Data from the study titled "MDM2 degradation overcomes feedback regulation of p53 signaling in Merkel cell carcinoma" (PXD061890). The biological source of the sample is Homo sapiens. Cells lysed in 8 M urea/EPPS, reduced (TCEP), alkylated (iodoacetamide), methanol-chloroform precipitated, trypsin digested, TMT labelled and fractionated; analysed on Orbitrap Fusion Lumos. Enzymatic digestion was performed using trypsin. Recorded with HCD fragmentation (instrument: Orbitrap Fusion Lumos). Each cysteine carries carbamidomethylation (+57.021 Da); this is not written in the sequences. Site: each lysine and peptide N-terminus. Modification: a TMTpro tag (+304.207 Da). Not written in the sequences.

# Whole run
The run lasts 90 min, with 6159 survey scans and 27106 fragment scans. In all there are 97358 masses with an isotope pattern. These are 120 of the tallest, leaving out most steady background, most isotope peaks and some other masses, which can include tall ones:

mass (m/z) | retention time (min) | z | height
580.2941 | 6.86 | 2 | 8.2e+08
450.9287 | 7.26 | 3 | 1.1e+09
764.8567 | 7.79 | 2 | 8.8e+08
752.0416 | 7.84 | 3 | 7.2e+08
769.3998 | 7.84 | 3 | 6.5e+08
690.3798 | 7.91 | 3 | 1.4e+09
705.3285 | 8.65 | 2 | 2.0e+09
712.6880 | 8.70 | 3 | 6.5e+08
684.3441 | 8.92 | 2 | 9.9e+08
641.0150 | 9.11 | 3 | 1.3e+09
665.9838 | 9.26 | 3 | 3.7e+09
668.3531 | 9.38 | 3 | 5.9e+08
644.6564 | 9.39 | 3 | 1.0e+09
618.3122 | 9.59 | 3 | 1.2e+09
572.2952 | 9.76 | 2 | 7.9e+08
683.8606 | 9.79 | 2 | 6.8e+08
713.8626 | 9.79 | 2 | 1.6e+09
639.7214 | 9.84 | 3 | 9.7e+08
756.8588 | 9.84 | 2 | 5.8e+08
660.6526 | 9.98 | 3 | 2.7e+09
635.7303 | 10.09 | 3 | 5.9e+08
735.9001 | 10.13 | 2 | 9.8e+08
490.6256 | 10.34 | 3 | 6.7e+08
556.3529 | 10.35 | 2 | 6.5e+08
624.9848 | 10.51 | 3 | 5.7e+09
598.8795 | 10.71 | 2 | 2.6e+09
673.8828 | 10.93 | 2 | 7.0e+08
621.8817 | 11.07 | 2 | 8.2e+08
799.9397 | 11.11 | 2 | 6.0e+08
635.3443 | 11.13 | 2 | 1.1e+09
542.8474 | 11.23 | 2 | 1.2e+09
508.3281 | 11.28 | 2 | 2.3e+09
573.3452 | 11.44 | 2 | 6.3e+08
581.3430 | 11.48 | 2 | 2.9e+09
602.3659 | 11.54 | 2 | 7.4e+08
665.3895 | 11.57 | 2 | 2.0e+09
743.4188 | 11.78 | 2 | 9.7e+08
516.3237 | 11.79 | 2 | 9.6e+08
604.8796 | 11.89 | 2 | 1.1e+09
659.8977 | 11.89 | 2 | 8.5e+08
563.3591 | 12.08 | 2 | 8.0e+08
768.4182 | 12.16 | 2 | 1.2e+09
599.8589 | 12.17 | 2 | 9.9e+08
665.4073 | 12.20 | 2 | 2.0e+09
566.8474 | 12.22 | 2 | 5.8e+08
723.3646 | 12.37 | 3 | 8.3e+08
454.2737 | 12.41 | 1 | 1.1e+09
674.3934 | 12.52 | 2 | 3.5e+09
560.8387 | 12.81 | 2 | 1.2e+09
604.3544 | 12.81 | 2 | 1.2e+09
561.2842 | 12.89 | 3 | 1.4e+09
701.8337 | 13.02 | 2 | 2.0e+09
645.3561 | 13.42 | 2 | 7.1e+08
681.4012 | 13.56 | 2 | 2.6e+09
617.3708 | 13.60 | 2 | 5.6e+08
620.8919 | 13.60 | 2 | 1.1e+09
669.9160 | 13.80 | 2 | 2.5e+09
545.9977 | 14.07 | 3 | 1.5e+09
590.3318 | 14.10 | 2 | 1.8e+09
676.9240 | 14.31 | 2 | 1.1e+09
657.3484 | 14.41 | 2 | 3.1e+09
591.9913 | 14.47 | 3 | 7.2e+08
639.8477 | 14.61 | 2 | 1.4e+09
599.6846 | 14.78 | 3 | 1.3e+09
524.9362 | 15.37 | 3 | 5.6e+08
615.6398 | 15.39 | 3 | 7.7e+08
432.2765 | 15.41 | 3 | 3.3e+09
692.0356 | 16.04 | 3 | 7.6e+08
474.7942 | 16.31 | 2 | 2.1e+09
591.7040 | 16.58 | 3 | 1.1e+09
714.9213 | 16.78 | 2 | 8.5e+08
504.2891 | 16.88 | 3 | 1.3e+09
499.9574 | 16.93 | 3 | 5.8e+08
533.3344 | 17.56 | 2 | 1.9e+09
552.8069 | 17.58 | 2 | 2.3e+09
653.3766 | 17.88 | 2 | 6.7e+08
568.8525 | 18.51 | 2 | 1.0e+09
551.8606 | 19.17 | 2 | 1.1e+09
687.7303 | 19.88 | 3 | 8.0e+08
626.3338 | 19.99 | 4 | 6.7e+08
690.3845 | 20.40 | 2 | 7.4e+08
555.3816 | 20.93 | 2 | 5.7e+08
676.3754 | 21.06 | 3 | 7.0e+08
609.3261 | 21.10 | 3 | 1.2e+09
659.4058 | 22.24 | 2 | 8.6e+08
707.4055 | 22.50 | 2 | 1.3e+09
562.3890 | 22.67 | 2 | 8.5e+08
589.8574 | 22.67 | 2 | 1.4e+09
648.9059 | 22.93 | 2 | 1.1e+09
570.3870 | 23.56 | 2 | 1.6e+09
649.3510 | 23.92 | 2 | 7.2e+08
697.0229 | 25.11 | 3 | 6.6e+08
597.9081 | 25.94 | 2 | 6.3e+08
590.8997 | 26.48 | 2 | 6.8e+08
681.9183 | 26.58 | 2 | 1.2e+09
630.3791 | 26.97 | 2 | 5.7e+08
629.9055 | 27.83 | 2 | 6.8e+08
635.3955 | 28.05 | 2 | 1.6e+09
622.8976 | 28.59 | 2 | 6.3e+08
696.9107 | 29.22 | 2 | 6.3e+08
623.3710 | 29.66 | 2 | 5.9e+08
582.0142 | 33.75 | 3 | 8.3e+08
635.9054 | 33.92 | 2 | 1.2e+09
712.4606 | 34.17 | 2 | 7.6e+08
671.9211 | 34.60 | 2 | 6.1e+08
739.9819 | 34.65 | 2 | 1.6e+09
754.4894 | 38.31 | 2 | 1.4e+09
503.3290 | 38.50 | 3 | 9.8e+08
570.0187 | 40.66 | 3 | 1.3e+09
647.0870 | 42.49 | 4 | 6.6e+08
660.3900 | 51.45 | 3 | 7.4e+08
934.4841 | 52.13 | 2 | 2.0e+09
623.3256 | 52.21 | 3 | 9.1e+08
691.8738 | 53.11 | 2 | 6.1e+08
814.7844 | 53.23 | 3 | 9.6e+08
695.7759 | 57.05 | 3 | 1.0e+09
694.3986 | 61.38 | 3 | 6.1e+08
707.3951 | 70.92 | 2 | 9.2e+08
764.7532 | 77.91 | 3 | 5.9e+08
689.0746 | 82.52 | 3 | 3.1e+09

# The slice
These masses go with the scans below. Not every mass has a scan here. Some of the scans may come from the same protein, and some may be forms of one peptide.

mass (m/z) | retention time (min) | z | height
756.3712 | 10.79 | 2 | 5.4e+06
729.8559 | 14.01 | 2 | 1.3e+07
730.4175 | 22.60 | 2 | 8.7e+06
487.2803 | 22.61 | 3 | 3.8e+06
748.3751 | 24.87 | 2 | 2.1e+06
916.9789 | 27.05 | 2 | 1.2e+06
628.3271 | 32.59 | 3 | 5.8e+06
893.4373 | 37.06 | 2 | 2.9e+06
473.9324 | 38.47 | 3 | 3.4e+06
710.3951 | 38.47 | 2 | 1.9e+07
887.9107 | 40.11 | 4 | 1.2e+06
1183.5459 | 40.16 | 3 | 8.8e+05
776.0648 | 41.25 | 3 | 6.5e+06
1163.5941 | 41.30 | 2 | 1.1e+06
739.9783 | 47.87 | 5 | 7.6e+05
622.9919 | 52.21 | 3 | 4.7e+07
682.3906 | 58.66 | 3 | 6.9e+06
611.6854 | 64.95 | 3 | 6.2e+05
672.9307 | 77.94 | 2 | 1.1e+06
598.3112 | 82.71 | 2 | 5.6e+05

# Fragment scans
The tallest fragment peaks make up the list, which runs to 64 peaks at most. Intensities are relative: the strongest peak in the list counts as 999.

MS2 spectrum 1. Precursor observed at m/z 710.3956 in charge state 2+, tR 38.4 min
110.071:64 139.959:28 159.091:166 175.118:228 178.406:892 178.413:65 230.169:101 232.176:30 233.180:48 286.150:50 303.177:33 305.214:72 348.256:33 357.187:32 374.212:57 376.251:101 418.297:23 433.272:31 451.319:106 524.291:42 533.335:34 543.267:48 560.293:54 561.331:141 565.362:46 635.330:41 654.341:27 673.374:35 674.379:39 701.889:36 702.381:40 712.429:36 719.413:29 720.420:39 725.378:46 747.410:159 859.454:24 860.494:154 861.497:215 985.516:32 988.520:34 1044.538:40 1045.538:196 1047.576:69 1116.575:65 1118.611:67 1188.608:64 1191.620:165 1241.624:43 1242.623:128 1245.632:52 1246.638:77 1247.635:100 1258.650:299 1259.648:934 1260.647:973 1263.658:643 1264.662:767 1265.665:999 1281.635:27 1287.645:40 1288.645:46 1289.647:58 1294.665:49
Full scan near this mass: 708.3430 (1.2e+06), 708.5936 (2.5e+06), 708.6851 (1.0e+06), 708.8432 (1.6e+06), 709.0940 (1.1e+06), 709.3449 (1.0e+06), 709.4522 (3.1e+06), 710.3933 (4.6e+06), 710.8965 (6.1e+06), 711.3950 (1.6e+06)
Peak assignments: y1+ +R = 175.118, y2+ +Q = 303.177, y3+ +A = 374.212, y4+ +W = 560.293, y5+ +L = 673.374, y6+ +W = 859.454, y8+ +GQ = 1044.538, b1+ +A = 376.251, b2+ +G = 433.272, b3+ +Q = 561.331, b4+ +W = 747.410, b5+ +L = 860.494, y2-NH3+ = 286.150, y3-NH3+ = 357.187, y4-NH3+ = 543.267, a1+ = 348.256, a3+ = 533.335, a4+ = 719.413, W immonium = 159.091, whole tag = 305.214
Best match: AGQWLWAQR
Match confidence: near certain, 99%
Competing matches: none
Source protein: Interferon regulatory factor 3 (IRF3, Q14653)

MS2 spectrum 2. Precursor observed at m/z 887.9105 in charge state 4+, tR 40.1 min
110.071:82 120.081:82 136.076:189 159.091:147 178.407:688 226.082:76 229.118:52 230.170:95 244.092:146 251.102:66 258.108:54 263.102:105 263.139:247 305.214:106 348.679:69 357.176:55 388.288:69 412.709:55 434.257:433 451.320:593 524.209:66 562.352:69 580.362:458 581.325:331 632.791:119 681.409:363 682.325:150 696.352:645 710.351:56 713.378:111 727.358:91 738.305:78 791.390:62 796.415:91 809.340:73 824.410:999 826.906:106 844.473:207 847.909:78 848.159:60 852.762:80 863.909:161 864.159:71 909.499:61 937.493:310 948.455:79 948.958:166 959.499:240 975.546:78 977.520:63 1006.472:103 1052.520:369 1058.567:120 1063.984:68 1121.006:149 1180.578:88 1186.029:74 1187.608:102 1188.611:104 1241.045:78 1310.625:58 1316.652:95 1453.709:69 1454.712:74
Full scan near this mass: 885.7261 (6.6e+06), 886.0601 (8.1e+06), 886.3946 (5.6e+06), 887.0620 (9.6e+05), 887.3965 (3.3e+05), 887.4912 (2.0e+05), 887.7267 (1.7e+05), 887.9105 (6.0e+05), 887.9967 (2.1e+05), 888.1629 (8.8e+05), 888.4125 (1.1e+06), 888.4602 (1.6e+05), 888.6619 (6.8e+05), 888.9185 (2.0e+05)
Peak assignments: y1+ +K = 451.320, y2+ +E = 580.362, y3+ +T = 681.409, y4+ +Y = 844.473, y5+ +D = 959.499, y6+ +V = 1058.567, y7+ +E = 1187.608, y8+ +E = 1316.652, y9+ +H = 1453.709, y9++ = 727.358, y11++ +GA = 791.390, y12++ +A = 826.906, y14++ +GW = 948.455, b1+ +E = 434.257, b2+ +F = 581.325, b3+ +D = 696.352, b4+ +Q = 824.410, b5+ +L = 937.493, b6+ +D = 1052.520, b7+ +Q = 1180.578, y2-H2O+ = 562.352, a4+ = 796.415, a5+ = 909.499, internal LD = 229.118, internal DQ = 244.092, internal QE = 258.108, internal FD = 263.102, internal DQL = 357.176, H immonium = 110.071, F immonium = 120.081, Y immonium = 136.076, W immonium = 159.091, whole tag = 305.214, y14++ isotope = 948.958, y7+ isotope = 1188.611, y9+ isotope = 1454.712
Best match: EFDQLDQENDDGWAGAHEEVDYTEK
Match confidence: near certain, 99%
Competing matches: none
Source protein: Protein PRRC2A (PRRC2A, P48634)

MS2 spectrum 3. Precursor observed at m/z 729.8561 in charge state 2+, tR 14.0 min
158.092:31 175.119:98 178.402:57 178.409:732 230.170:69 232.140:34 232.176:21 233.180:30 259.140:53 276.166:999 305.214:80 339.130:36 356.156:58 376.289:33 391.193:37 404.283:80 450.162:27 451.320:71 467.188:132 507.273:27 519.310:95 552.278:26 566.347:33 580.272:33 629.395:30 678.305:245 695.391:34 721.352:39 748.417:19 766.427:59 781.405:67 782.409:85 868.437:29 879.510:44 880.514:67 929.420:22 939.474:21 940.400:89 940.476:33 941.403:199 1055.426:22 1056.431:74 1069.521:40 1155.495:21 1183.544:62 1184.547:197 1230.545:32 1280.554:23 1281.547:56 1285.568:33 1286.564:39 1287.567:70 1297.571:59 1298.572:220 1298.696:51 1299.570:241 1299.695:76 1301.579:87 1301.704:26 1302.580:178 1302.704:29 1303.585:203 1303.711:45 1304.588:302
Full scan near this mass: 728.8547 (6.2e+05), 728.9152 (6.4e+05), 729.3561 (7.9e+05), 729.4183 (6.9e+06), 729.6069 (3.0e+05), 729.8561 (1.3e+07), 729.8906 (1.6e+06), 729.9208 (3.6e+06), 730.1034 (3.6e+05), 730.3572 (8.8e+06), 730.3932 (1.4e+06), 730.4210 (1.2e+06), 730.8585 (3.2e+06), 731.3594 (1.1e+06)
Peak assignments: y1+ +R = 175.119, y2+ +T = 276.166, y3+ +D = 391.193, y6+ +SAE = 678.305, y8+ +FD = 940.400, y9+ +D = 1055.426, b1+ +V = 404.283, b2+ +D = 519.310, b4+ +FD = 781.405, b5+ +S = 868.437, b6+ +A = 939.474, b8+ +ED = 1183.544, y1-NH3+ = 158.092, y2-NH3+ = 259.140, a1+ = 376.289, whole tag = 305.214
Best match: VDFDSAEDTR
Match confidence: near certain, 99%
Competing matches: none
Source protein: DENN domain-containing protein 4C (DENND4C, Q5VZ89)

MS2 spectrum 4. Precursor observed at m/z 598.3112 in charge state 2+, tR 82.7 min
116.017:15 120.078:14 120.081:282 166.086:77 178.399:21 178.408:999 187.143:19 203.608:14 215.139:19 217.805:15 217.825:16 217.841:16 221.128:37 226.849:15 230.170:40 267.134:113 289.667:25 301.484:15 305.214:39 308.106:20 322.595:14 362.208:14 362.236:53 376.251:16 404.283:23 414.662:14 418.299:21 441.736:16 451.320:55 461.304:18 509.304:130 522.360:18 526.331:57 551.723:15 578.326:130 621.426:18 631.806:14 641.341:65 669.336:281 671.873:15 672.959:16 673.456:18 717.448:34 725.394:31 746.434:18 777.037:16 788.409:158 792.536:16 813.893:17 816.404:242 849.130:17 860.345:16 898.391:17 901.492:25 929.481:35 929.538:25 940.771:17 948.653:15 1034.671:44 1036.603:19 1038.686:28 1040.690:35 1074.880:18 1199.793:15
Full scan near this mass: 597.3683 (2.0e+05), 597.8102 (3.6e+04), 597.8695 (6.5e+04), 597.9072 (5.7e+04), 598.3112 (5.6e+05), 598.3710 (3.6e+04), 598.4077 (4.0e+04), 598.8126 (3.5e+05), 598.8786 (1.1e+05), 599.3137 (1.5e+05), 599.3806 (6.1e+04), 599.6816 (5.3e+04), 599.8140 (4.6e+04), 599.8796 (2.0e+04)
Peak assignments: y1+ +F = 166.086, y2+ +T = 267.134, b1+ +G = 362.236, b2+ +F = 509.304, b3+ +C = 669.336, b4+ +F = 816.404, b5+ +I = 929.481, y3-H2O+ = 362.208, a3+ = 641.341, a4+ = 788.409, a5+ = 901.492, F immonium = 120.081, whole tag = 305.214
Best match: GFCFITF
Match confidence: near certain, 98%
Competing matches: none
Source protein: Heterogeneous nuclear ribonucleoprotein D0 (HNRNPD, Q14103)

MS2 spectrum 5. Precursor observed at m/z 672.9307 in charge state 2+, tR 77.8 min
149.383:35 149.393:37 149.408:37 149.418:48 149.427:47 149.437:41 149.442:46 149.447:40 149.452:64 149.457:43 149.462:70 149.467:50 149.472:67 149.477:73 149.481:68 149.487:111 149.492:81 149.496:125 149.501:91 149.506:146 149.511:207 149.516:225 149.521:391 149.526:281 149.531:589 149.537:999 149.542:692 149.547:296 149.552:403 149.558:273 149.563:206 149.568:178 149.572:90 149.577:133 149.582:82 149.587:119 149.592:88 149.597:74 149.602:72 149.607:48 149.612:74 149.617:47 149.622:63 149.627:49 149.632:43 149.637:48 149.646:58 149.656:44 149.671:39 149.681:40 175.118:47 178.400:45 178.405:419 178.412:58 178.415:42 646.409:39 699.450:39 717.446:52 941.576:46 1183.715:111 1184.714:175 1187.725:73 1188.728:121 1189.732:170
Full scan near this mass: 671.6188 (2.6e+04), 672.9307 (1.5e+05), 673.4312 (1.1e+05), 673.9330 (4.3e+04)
Peak assignments: y1+ +R = 175.118, y6+ = 699.450, y8+ +LE = 941.576, b3+ +VLE = 646.409, b4+ +A = 717.446
Best match: VLEALQVLR
Match confidence: very likely, 90%
Competing matches: none
Source protein: WD repeat-containing protein 26 (WDR26, Q9H7D7)

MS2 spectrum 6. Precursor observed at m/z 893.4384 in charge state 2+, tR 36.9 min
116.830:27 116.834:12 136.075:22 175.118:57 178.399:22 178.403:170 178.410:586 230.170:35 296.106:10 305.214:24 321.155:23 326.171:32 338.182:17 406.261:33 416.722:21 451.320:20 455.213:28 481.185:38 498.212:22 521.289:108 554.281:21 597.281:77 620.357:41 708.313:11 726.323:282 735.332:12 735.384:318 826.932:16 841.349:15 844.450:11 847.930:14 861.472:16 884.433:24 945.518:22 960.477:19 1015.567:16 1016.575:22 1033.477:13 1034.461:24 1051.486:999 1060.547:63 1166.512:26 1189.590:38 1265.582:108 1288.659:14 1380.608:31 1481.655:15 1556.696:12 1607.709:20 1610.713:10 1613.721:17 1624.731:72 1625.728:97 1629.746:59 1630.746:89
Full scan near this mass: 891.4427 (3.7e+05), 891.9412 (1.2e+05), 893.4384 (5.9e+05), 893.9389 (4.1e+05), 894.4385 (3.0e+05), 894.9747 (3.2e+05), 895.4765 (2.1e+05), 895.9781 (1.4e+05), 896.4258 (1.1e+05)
Peak assignments: y1+ +R = 175.118, y2+ +Y = 338.182, y3+ +C = 498.212, y4+ +V = 597.281, y5+ +E = 726.323, y6+ +D = 841.349, y8+ +PL = 1051.486, y9+ +D = 1166.512, y10+ +V = 1265.582, y11+ +D = 1380.608, b1+ +T = 406.261, b2+ +D = 521.289, b3+ +V = 620.357, b4+ +D = 735.384, b6+ +PL = 945.518, b7+ +D = 1060.547, b8+ +E = 1189.590, b9+ +V = 1288.659, y2-NH3+ = 321.155, y3-NH3+ = 481.185, y5-H2O+ = 708.313, y8-H2O+ = 1033.477, y8-NH3+ = 1034.461, prec-H2O++ = 884.433, internal DPL = 326.171, internal PLDE = 455.213, internal PLDEV = 554.281, Y immonium = 136.075, whole tag = 305.214
Best match: TDVDPLDEVCYR
Match confidence: near certain, 99%
Competing matches: none
Source protein: DENN domain-containing protein 4C (DENND4C, Q5VZ89)

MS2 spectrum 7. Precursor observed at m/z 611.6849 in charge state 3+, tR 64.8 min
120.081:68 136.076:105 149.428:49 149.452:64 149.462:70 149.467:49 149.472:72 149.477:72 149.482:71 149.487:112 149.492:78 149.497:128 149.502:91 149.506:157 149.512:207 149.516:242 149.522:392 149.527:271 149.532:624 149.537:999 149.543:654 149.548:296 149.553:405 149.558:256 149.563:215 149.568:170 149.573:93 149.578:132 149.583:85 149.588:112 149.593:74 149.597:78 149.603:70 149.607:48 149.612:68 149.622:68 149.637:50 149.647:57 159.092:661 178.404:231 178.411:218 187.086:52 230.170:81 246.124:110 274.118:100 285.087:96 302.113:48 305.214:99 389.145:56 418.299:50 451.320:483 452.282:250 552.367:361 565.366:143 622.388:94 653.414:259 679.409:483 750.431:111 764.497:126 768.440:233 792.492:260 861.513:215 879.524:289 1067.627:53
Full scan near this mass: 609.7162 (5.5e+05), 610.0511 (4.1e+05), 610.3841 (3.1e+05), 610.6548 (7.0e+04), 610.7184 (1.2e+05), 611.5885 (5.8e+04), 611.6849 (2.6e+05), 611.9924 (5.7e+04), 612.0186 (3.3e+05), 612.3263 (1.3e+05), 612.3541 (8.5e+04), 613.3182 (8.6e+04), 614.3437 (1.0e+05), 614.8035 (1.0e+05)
Peak assignments: y1+ +K = 451.320, y2+ +T = 552.367, y3+ +T = 653.414, y4+ +D = 768.440, b1+ +F = 452.282, b2+ +I = 565.366, b3+ +G = 622.388, b4+ +G = 679.409, b5+ +L = 792.492, b6+ +S = 879.524, y4-H2O+ = 750.431, b6-H2O+ = 861.513, a5+ = 764.497, internal SWD = 389.145, F immonium = 120.081, W immonium = 159.092, whole tag = 305.214
Best match: FIGGLSWDTTK
Match confidence: near certain, 99%
Competing matches: none
Source protein: Heterogeneous nuclear ribonucleoprotein D0 (HNRNPD, Q14103)

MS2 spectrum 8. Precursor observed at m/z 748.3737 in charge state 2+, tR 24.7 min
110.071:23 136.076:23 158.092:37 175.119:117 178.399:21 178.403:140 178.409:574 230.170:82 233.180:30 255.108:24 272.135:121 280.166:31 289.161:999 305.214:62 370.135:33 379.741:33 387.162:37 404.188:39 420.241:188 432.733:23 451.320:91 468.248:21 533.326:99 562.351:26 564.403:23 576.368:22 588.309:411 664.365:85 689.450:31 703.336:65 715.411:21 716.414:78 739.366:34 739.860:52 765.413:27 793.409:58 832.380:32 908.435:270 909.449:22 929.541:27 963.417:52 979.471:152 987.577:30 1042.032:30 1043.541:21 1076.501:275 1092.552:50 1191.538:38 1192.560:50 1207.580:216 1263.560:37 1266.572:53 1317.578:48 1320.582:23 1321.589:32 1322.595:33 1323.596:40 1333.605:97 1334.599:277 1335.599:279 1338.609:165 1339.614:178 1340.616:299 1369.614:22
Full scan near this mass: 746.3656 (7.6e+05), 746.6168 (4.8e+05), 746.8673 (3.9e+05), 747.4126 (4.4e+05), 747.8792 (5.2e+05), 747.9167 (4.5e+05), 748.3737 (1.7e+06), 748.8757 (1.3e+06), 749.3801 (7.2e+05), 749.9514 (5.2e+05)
Peak assignments: y1+ +R = 175.119, y2+ +N = 289.161, y3+ +D = 404.188, y5+ +AI = 588.309, y6+ +D = 703.336, y7+ +E = 832.380, y8+ +M = 963.417, y9+ +I = 1076.501, b1+ +D = 420.241, b2+ +I = 533.326, b3+ +M = 664.365, b4+ +E = 793.409, b5+ +D = 908.435, b6+ +A = 979.471, b7+ +I = 1092.552, b8+ +D = 1207.580, y1-NH3+ = 158.092, y2-NH3+ = 272.135, y3-NH3+ = 387.162, a4+ = 765.413, prec-H2O++ = 739.366, prec-NH3++ = 739.860, whole tag = 305.214
Best match: DIMEDAIDNR
Match confidence: near certain, 99%
Competing matches: none
Source protein: Syntaxin-binding protein 3 (STXBP3, O00186)

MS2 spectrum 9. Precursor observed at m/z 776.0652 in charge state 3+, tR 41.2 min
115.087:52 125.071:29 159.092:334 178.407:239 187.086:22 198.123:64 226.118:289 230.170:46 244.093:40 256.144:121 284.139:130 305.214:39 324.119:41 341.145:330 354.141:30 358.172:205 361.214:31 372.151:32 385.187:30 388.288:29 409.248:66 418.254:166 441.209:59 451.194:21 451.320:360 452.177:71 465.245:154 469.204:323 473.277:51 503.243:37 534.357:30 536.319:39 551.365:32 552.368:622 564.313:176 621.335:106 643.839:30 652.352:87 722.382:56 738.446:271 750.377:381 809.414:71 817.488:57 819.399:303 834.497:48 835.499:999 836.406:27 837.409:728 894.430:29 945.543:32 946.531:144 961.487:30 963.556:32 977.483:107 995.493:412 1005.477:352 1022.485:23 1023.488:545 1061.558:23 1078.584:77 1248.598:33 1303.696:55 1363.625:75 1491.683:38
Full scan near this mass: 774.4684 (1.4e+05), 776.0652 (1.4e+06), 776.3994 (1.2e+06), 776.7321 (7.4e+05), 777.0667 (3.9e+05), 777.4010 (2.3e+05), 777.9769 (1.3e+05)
Peak assignments: y1+ +K = 451.320, y2+ +T = 552.368, y3+ +W = 738.446, y4+ +P = 835.499, y4++ = 418.254, y5+ +Q = 963.556, y6+ +D = 1078.584, y8+ +PQ = 1303.696, y8++ = 652.352, b1+ +C = 465.245, b2+ +V = 564.313, b3+ +G = 621.335, b4+ +E = 750.377, b5+ +S = 837.409, b6+ +W = 1023.488, b8+ +PQ = 1248.598, b9+ +D = 1363.625, b10+ +Q = 1491.683, y2-H2O+ = 534.357, y3-NH3++ = 361.214, y4-H2O+ = 817.488, y4-H2O++ = 409.248, y5-H2O+ = 945.543, y5-NH3+ = 946.531, y5-H2O++ = 473.277, y6-NH3+ = 1061.558, y8-NH3++ = 643.839, b5-H2O+ = 819.399, b6-H2O+ = 1005.477, a2+ = 536.319, a4+ = 722.382, a5+ = 809.414, a6+ = 995.493, internal PQ-CO = 198.123, internal PQ = 226.118, internal QD = 244.093, internal WP-CO = 256.144, internal WP = 284.139, internal PQD = 341.145, internal QDQ = 372.151, internal PWT = 385.187, internal PQDQ = 469.204, W immonium = 159.092, whole tag = 305.214
Best match: CVGESWPQDQPWTK
Match confidence: near certain, 99%
Competing matches: none
Source protein: Interferon regulatory factor 3 (IRF3, Q14653)

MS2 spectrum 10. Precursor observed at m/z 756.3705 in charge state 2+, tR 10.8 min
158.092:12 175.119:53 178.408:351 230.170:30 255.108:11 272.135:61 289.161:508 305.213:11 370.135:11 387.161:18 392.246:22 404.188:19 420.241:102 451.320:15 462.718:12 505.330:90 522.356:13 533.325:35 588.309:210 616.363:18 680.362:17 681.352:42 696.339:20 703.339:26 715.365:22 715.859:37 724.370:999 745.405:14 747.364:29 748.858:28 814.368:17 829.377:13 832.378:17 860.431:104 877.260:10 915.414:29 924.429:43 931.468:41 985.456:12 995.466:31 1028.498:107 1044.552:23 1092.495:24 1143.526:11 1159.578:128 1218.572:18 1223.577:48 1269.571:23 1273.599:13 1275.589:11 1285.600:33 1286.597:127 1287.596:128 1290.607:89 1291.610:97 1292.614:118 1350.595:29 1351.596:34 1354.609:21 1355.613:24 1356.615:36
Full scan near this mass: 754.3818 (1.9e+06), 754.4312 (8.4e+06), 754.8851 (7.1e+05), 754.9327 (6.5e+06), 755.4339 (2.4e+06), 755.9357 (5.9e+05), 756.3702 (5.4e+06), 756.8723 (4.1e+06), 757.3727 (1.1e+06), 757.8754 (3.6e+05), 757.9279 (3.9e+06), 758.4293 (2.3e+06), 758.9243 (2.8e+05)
Compared with scan 8, the neutral mass is about 15.99 Da heavier. The peaks in common include scan 8's b1+, b2+, y1+, y2+, y3+, y5+, y6+ and y7+. Shifted by that mass: scan 8's b3+ to 680.362, b5+ to 924.429, b6+ to 995.466, b8+ to 1223.577, y9+ to 1092.495.
Peak assignments: y1+ +R = 175.119, y2+ +N = 289.161, y3+ +D = 404.188, y5+ +AI = 588.309, y6+ +D = 703.339, y7+ +E = 832.378, y9+ +IM[+15.9949] = 1092.495, b1+ +D = 420.241, b2+ +I = 533.325, b3+ +M[+15.9949] = 680.362, b5+ +ED = 924.429, b6+ +A = 995.466, b8+ +ID = 1223.577, y1-NH3+ = 158.092, y2-NH3+ = 272.135, y3-NH3+ = 387.161, y7-H2O+ = 814.368, y8-CH4SO+ = 915.414, y9-CH4SO+ = 1028.498, b3-CH4SO+ = 616.363, b4-CH4SO+ = 745.405, b5-CH4SO+ = 860.431, b6-CH4SO+ = 931.468, b7-CH4SO+ = 1044.552, b8-CH4SO+ = 1159.578, a1+ = 392.246, a2+ = 505.330, prec-CH4SO++ = 724.370, prec-H2O++ = 747.364, whole tag = 305.213
Best match: DIM[+15.9949]EDAIDNR
Match confidence: near certain, 99%
Competing matches: none
Source protein: Syntaxin-binding protein 3 (STXBP3, O00186)

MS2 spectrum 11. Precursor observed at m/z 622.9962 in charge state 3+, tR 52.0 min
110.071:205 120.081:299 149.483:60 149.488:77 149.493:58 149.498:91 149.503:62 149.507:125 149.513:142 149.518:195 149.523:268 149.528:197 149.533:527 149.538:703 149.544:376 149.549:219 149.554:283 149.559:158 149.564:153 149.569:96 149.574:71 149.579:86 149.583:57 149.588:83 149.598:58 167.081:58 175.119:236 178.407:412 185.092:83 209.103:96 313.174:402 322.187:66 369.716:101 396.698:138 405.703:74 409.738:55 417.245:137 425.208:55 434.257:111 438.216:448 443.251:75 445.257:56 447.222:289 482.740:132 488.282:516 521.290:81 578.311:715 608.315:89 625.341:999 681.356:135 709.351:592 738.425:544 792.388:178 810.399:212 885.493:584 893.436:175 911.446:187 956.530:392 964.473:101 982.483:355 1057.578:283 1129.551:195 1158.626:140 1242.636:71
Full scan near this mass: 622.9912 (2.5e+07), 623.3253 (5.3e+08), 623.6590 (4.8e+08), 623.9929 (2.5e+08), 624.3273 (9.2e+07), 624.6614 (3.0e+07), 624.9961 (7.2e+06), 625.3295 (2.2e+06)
Peak assignments: y1+ +R = 175.119, y3+ +LE = 417.245, y4+ +A = 488.282, y5+ +H = 625.341, y5++ = 313.174, y6+ +I = 738.425, y6++ = 369.716, y7+ +F = 885.493, y7++ = 443.251, y8+ +A = 956.530, y9+ +T = 1057.578, y10+ +T = 1158.626, b1+ +E = 434.257, b2+ +S = 521.290, b3+ +G = 578.311, b4+ +M = 709.351, b5+ +T = 810.399, b6+ +T = 911.446, b7+ +A = 982.483, b8+ +F = 1129.551, b9+ +I = 1242.636, y5-NH3+ = 608.315, b5-H2O+ = 792.388, b6-H2O+ = 893.436, b7-H2O+ = 964.473, a4+ = 681.356, internal HA = 209.103, internal IHA = 322.187, H immonium = 110.071, F immonium = 120.081
Best match: ESGMTTAFIHALER
Match confidence: near certain, 99%
Competing matches: none
Source protein: DENN domain-containing protein 4C (DENND4C, Q5VZ89)

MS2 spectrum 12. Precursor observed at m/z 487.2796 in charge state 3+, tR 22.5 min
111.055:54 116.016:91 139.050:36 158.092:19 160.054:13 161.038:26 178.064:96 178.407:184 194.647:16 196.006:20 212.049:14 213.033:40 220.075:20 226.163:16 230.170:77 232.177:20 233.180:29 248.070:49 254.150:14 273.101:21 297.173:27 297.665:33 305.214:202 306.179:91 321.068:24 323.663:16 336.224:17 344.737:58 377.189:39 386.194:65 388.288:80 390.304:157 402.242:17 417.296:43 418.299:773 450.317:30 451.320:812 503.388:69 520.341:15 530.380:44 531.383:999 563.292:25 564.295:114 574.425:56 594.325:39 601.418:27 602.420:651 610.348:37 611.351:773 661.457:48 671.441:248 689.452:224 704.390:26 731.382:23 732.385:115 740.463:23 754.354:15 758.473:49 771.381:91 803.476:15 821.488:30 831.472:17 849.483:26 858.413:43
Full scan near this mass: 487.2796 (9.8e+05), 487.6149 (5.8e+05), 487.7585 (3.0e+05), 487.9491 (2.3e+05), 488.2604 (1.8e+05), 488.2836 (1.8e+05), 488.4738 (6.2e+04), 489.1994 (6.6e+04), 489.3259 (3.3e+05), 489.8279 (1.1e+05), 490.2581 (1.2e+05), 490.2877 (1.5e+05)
Peak assignments: y1+ +K = 451.320, y1++ = 226.163, y2+ +C = 611.351, y2++ = 306.179, y3+ +C = 771.381, y3++ = 386.194, y4+ +S = 858.413, b1+ +L = 418.299, b2+ +L = 531.383, b3+ +A = 602.420, b4+ +S = 689.452, b5+ +C = 849.483, y2-NH3+ = 594.325, y2-NH3++ = 297.665, y3-NH3+ = 754.354, b4-H2O+ = 671.441, b5-H2O+ = 831.472, a1+ = 390.304, a2+ = 503.388, a3+ = 574.425, a4+ = 661.457, a5+ = 821.488, internal SC-CO = 220.075, internal SC = 248.070, internal CC = 321.068, whole tag = 305.214
Best match: LLASCCK
Match confidence: near certain, 99%
Competing matches: none
Source protein: Syntaxin-binding protein 3 (STXBP3, O00186)

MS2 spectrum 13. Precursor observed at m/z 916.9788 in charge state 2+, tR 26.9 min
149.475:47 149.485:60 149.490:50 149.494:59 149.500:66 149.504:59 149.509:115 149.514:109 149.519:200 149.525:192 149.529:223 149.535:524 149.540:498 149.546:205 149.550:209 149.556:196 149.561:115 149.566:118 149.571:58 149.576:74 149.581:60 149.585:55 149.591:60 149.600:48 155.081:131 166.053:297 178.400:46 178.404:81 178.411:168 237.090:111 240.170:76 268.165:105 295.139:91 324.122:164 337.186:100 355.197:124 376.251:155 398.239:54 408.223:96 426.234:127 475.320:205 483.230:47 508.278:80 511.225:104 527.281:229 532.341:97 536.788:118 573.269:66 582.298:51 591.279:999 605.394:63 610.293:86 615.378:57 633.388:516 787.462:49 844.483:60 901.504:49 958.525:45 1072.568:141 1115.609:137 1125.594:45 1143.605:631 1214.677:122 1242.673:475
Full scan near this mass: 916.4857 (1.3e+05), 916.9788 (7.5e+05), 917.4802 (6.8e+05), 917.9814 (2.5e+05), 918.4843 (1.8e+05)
Peak assignments: y1+ +M[+15.9949] = 166.053, y2+ +A = 237.090, y3+ +S = 324.122, y6+ +PGI = 591.279, b1+ +A = 376.251, b2+ +V = 475.320, b3+ +G = 532.341, b4+ +T = 633.388, b6+ +PG = 787.462, b7+ +G = 844.483, b8+ +G = 901.504, b9+ +G = 958.525, b11+ +GG = 1072.568, b12+ +A = 1143.605, b13+ +V = 1242.673, y6-CH4SO+ = 527.281, y6-H2O+ = 573.269, b4-H2O+ = 615.378, b12-H2O+ = 1125.594, a4+ = 605.394, a12+ = 1115.609, a13+ = 1214.677, internal PG = 155.081, internal AVP = 268.165, internal VGTP = 355.197, internal PGISA = 426.234
Best match: AVGTPGGGGGGAVPGISAM[+15.9949]
Match confidence: near certain, 99%
Competing matches: none
Source protein: Protein PRRC2A (PRRC2A, P48634)

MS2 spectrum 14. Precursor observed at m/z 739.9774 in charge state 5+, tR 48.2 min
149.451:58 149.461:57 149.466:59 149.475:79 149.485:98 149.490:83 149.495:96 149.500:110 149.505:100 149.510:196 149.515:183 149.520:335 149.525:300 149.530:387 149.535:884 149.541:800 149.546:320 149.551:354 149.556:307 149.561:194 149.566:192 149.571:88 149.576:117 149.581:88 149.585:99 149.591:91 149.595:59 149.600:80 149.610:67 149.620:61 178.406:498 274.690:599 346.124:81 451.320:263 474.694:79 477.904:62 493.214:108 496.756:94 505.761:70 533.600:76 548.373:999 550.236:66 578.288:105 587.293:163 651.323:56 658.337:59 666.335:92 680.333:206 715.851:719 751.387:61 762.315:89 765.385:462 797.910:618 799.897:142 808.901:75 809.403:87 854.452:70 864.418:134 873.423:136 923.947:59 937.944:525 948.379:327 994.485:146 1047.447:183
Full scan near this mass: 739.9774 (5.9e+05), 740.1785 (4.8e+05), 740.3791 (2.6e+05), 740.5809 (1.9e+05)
Peak assignments: y1+ +K = 451.320, y2+ +P = 548.373, y2++ = 274.690, y13++ = 797.910, y14++ +L = 854.452, b6++ = 505.761, b7++ +Y = 587.293, b8++ +W = 680.333, b9++ +A = 715.851, b10++ +V = 765.385, b11++ +S = 808.901, b12++ +E = 873.423, b13++ +E = 937.944, b14++ +L = 994.485, b6-H2O++ = 496.756, b7-H2O++ = 578.288, b11-H2O++ = 799.897, b12-H2O++ = 864.418, internal SEE = 346.124, internal PNSGH = 493.214, internal PNSGHG = 550.236, b11++ isotope = 809.403
Best match: LGHCHTYWAVSEELLPNSGHGPDGEVPK isolated at M+1
Match confidence: very likely, 90%
Competing matches: none
Source protein: Interferon regulatory factor 3 (IRF3, Q14653)

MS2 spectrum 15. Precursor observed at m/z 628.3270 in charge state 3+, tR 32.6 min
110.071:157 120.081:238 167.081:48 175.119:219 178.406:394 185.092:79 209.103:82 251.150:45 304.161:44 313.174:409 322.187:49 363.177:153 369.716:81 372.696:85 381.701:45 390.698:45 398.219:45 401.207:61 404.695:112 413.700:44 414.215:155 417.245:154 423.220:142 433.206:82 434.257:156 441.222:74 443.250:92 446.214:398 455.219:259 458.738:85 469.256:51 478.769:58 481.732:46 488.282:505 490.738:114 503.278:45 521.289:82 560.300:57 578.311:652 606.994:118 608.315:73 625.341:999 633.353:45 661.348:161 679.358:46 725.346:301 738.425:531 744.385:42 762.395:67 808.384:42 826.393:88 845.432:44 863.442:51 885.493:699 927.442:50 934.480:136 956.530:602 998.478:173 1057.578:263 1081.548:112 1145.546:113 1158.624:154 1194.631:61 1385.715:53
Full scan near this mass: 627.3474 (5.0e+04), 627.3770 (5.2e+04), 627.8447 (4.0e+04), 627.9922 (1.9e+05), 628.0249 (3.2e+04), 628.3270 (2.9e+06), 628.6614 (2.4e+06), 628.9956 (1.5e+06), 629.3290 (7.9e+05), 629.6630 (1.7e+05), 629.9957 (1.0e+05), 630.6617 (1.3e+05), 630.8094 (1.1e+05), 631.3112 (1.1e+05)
Against scan 11, this peptide measures about 15.99 Da heavier. Shared peaks include that scan's y5++, y6+, y6++, y7+, y7++, y8+, y9+ and y10+. Moved by the same mass: scan 11's b4+ to 725.346, b5+ to 826.393, b6+ to 927.442, b7+ to 998.478, b8+ to 1145.546.
Peak assignments: y1+ +R = 175.119, y2+ +E = 304.161, y3+ +L = 417.245, y4+ +A = 488.282, y5+ +H = 625.341, y5++ = 313.174, y6+ +I = 738.425, y6++ = 369.716, y7+ +F = 885.493, y7++ = 443.250, y8+ +A = 956.530, y8++ = 478.769, y9+ +T = 1057.578, y10+ +T = 1158.624, b1+ +E = 434.257, b2+ +S = 521.289, b3+ +G = 578.311, b4+ +M[+15.9949] = 725.346, b5+ +T = 826.393, b6+ +T = 927.442, b7+ +A = 998.478, b8+ +F = 1145.546, y5-NH3+ = 608.315, y13-CH4SO+ = 1385.715, b2-H2O+ = 503.278, b3-H2O+ = 560.300, b4-CH4SO+ = 661.348, b5-CH4SO+ = 762.395, b5-H2O+ = 808.384, b6-CH4SO+ = 863.442, b7-CH4SO+ = 934.480, b8-CH4SO+ = 1081.548, b9-CH4SO+ = 1194.631, prec-CH4SO+++ = 606.994, internal HA = 209.103, internal IH = 251.150, internal IHA = 322.187, internal FIH = 398.219, internal AFIH = 469.256, H immonium = 110.071, F immonium = 120.081
Best match: ESGM[+15.9949]TTAFIHALER
Match confidence: near certain, 99%
Competing matches: none
Source protein: DENN domain-containing protein 4C (DENND4C, Q5VZ89)

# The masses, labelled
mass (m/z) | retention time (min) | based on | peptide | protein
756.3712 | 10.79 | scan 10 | DIM[+15.9949]EDAIDNR | STXBP3
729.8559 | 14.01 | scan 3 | VDFDSAEDTR | DENND4C
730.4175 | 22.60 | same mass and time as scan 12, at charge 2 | LLASCCK | STXBP3
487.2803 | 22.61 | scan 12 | LLASCCK | STXBP3
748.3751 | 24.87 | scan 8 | DIMEDAIDNR | STXBP3
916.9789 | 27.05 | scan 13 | AVGTPGGGGGGAVPGISAM[+15.9949] | PRRC2A
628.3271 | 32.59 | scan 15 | ESGM[+15.9949]TTAFIHALER | DENND4C
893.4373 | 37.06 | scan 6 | TDVDPLDEVCYR | DENND4C
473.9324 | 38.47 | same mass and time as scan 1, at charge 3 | AGQWLWAQR | IRF3
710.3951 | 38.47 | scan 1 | AGQWLWAQR | IRF3
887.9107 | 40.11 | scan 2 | EFDQLDQENDDGWAGAHEEVDYTEK | PRRC2A
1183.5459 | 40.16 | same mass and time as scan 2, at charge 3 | EFDQLDQENDDGWAGAHEEVDYTEK | PRRC2A
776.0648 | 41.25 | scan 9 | CVGESWPQDQPWTK | IRF3
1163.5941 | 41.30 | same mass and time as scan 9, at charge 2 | CVGESWPQDQPWTK | IRF3
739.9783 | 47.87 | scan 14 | LGHCHTYWAVSEELLPNSGHGPDGEVPK isolated at M+1 | IRF3
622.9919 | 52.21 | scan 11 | ESGMTTAFIHALER | DENND4C
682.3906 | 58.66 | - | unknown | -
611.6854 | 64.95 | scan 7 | FIGGLSWDTTK | HNRNPD
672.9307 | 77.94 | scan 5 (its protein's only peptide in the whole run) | VLEALQVLR | WDR26 (rests on one peptide)
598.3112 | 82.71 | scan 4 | GFCFITF | HNRNPD

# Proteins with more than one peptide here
- Scans 1, 9 and 14: 3 peptides of Interferon regulatory factor 3 (IRF3, Q14653). These scans cover residues 277-313 and 347-360 of its 427 residues.
- Scans 2 and 13: 2 peptides of Protein PRRC2A (PRRC2A, P48634). These scans cover residues 314-338 and 1350-1368 of its 2157 residues.
- Scans 3, 6, 11 and 15: 3 peptides of DENN domain-containing protein 4C (DENND4C, Q5VZ89). These scans cover residues 664-673, 813-824 and 1262-1275 of its 1909 residues.
- Scans 4 and 7: 2 peptides of Heterogeneous nuclear ribonucleoprotein D0 (HNRNPD, Q14103). These scans cover residues 100-110 and 224-230 of its 355 residues.
- Scans 8, 10 and 12: 2 peptides of Syntaxin-binding protein 3 (STXBP3, O00186). These scans cover residues 44-50 and 480-489 of its 592 residues.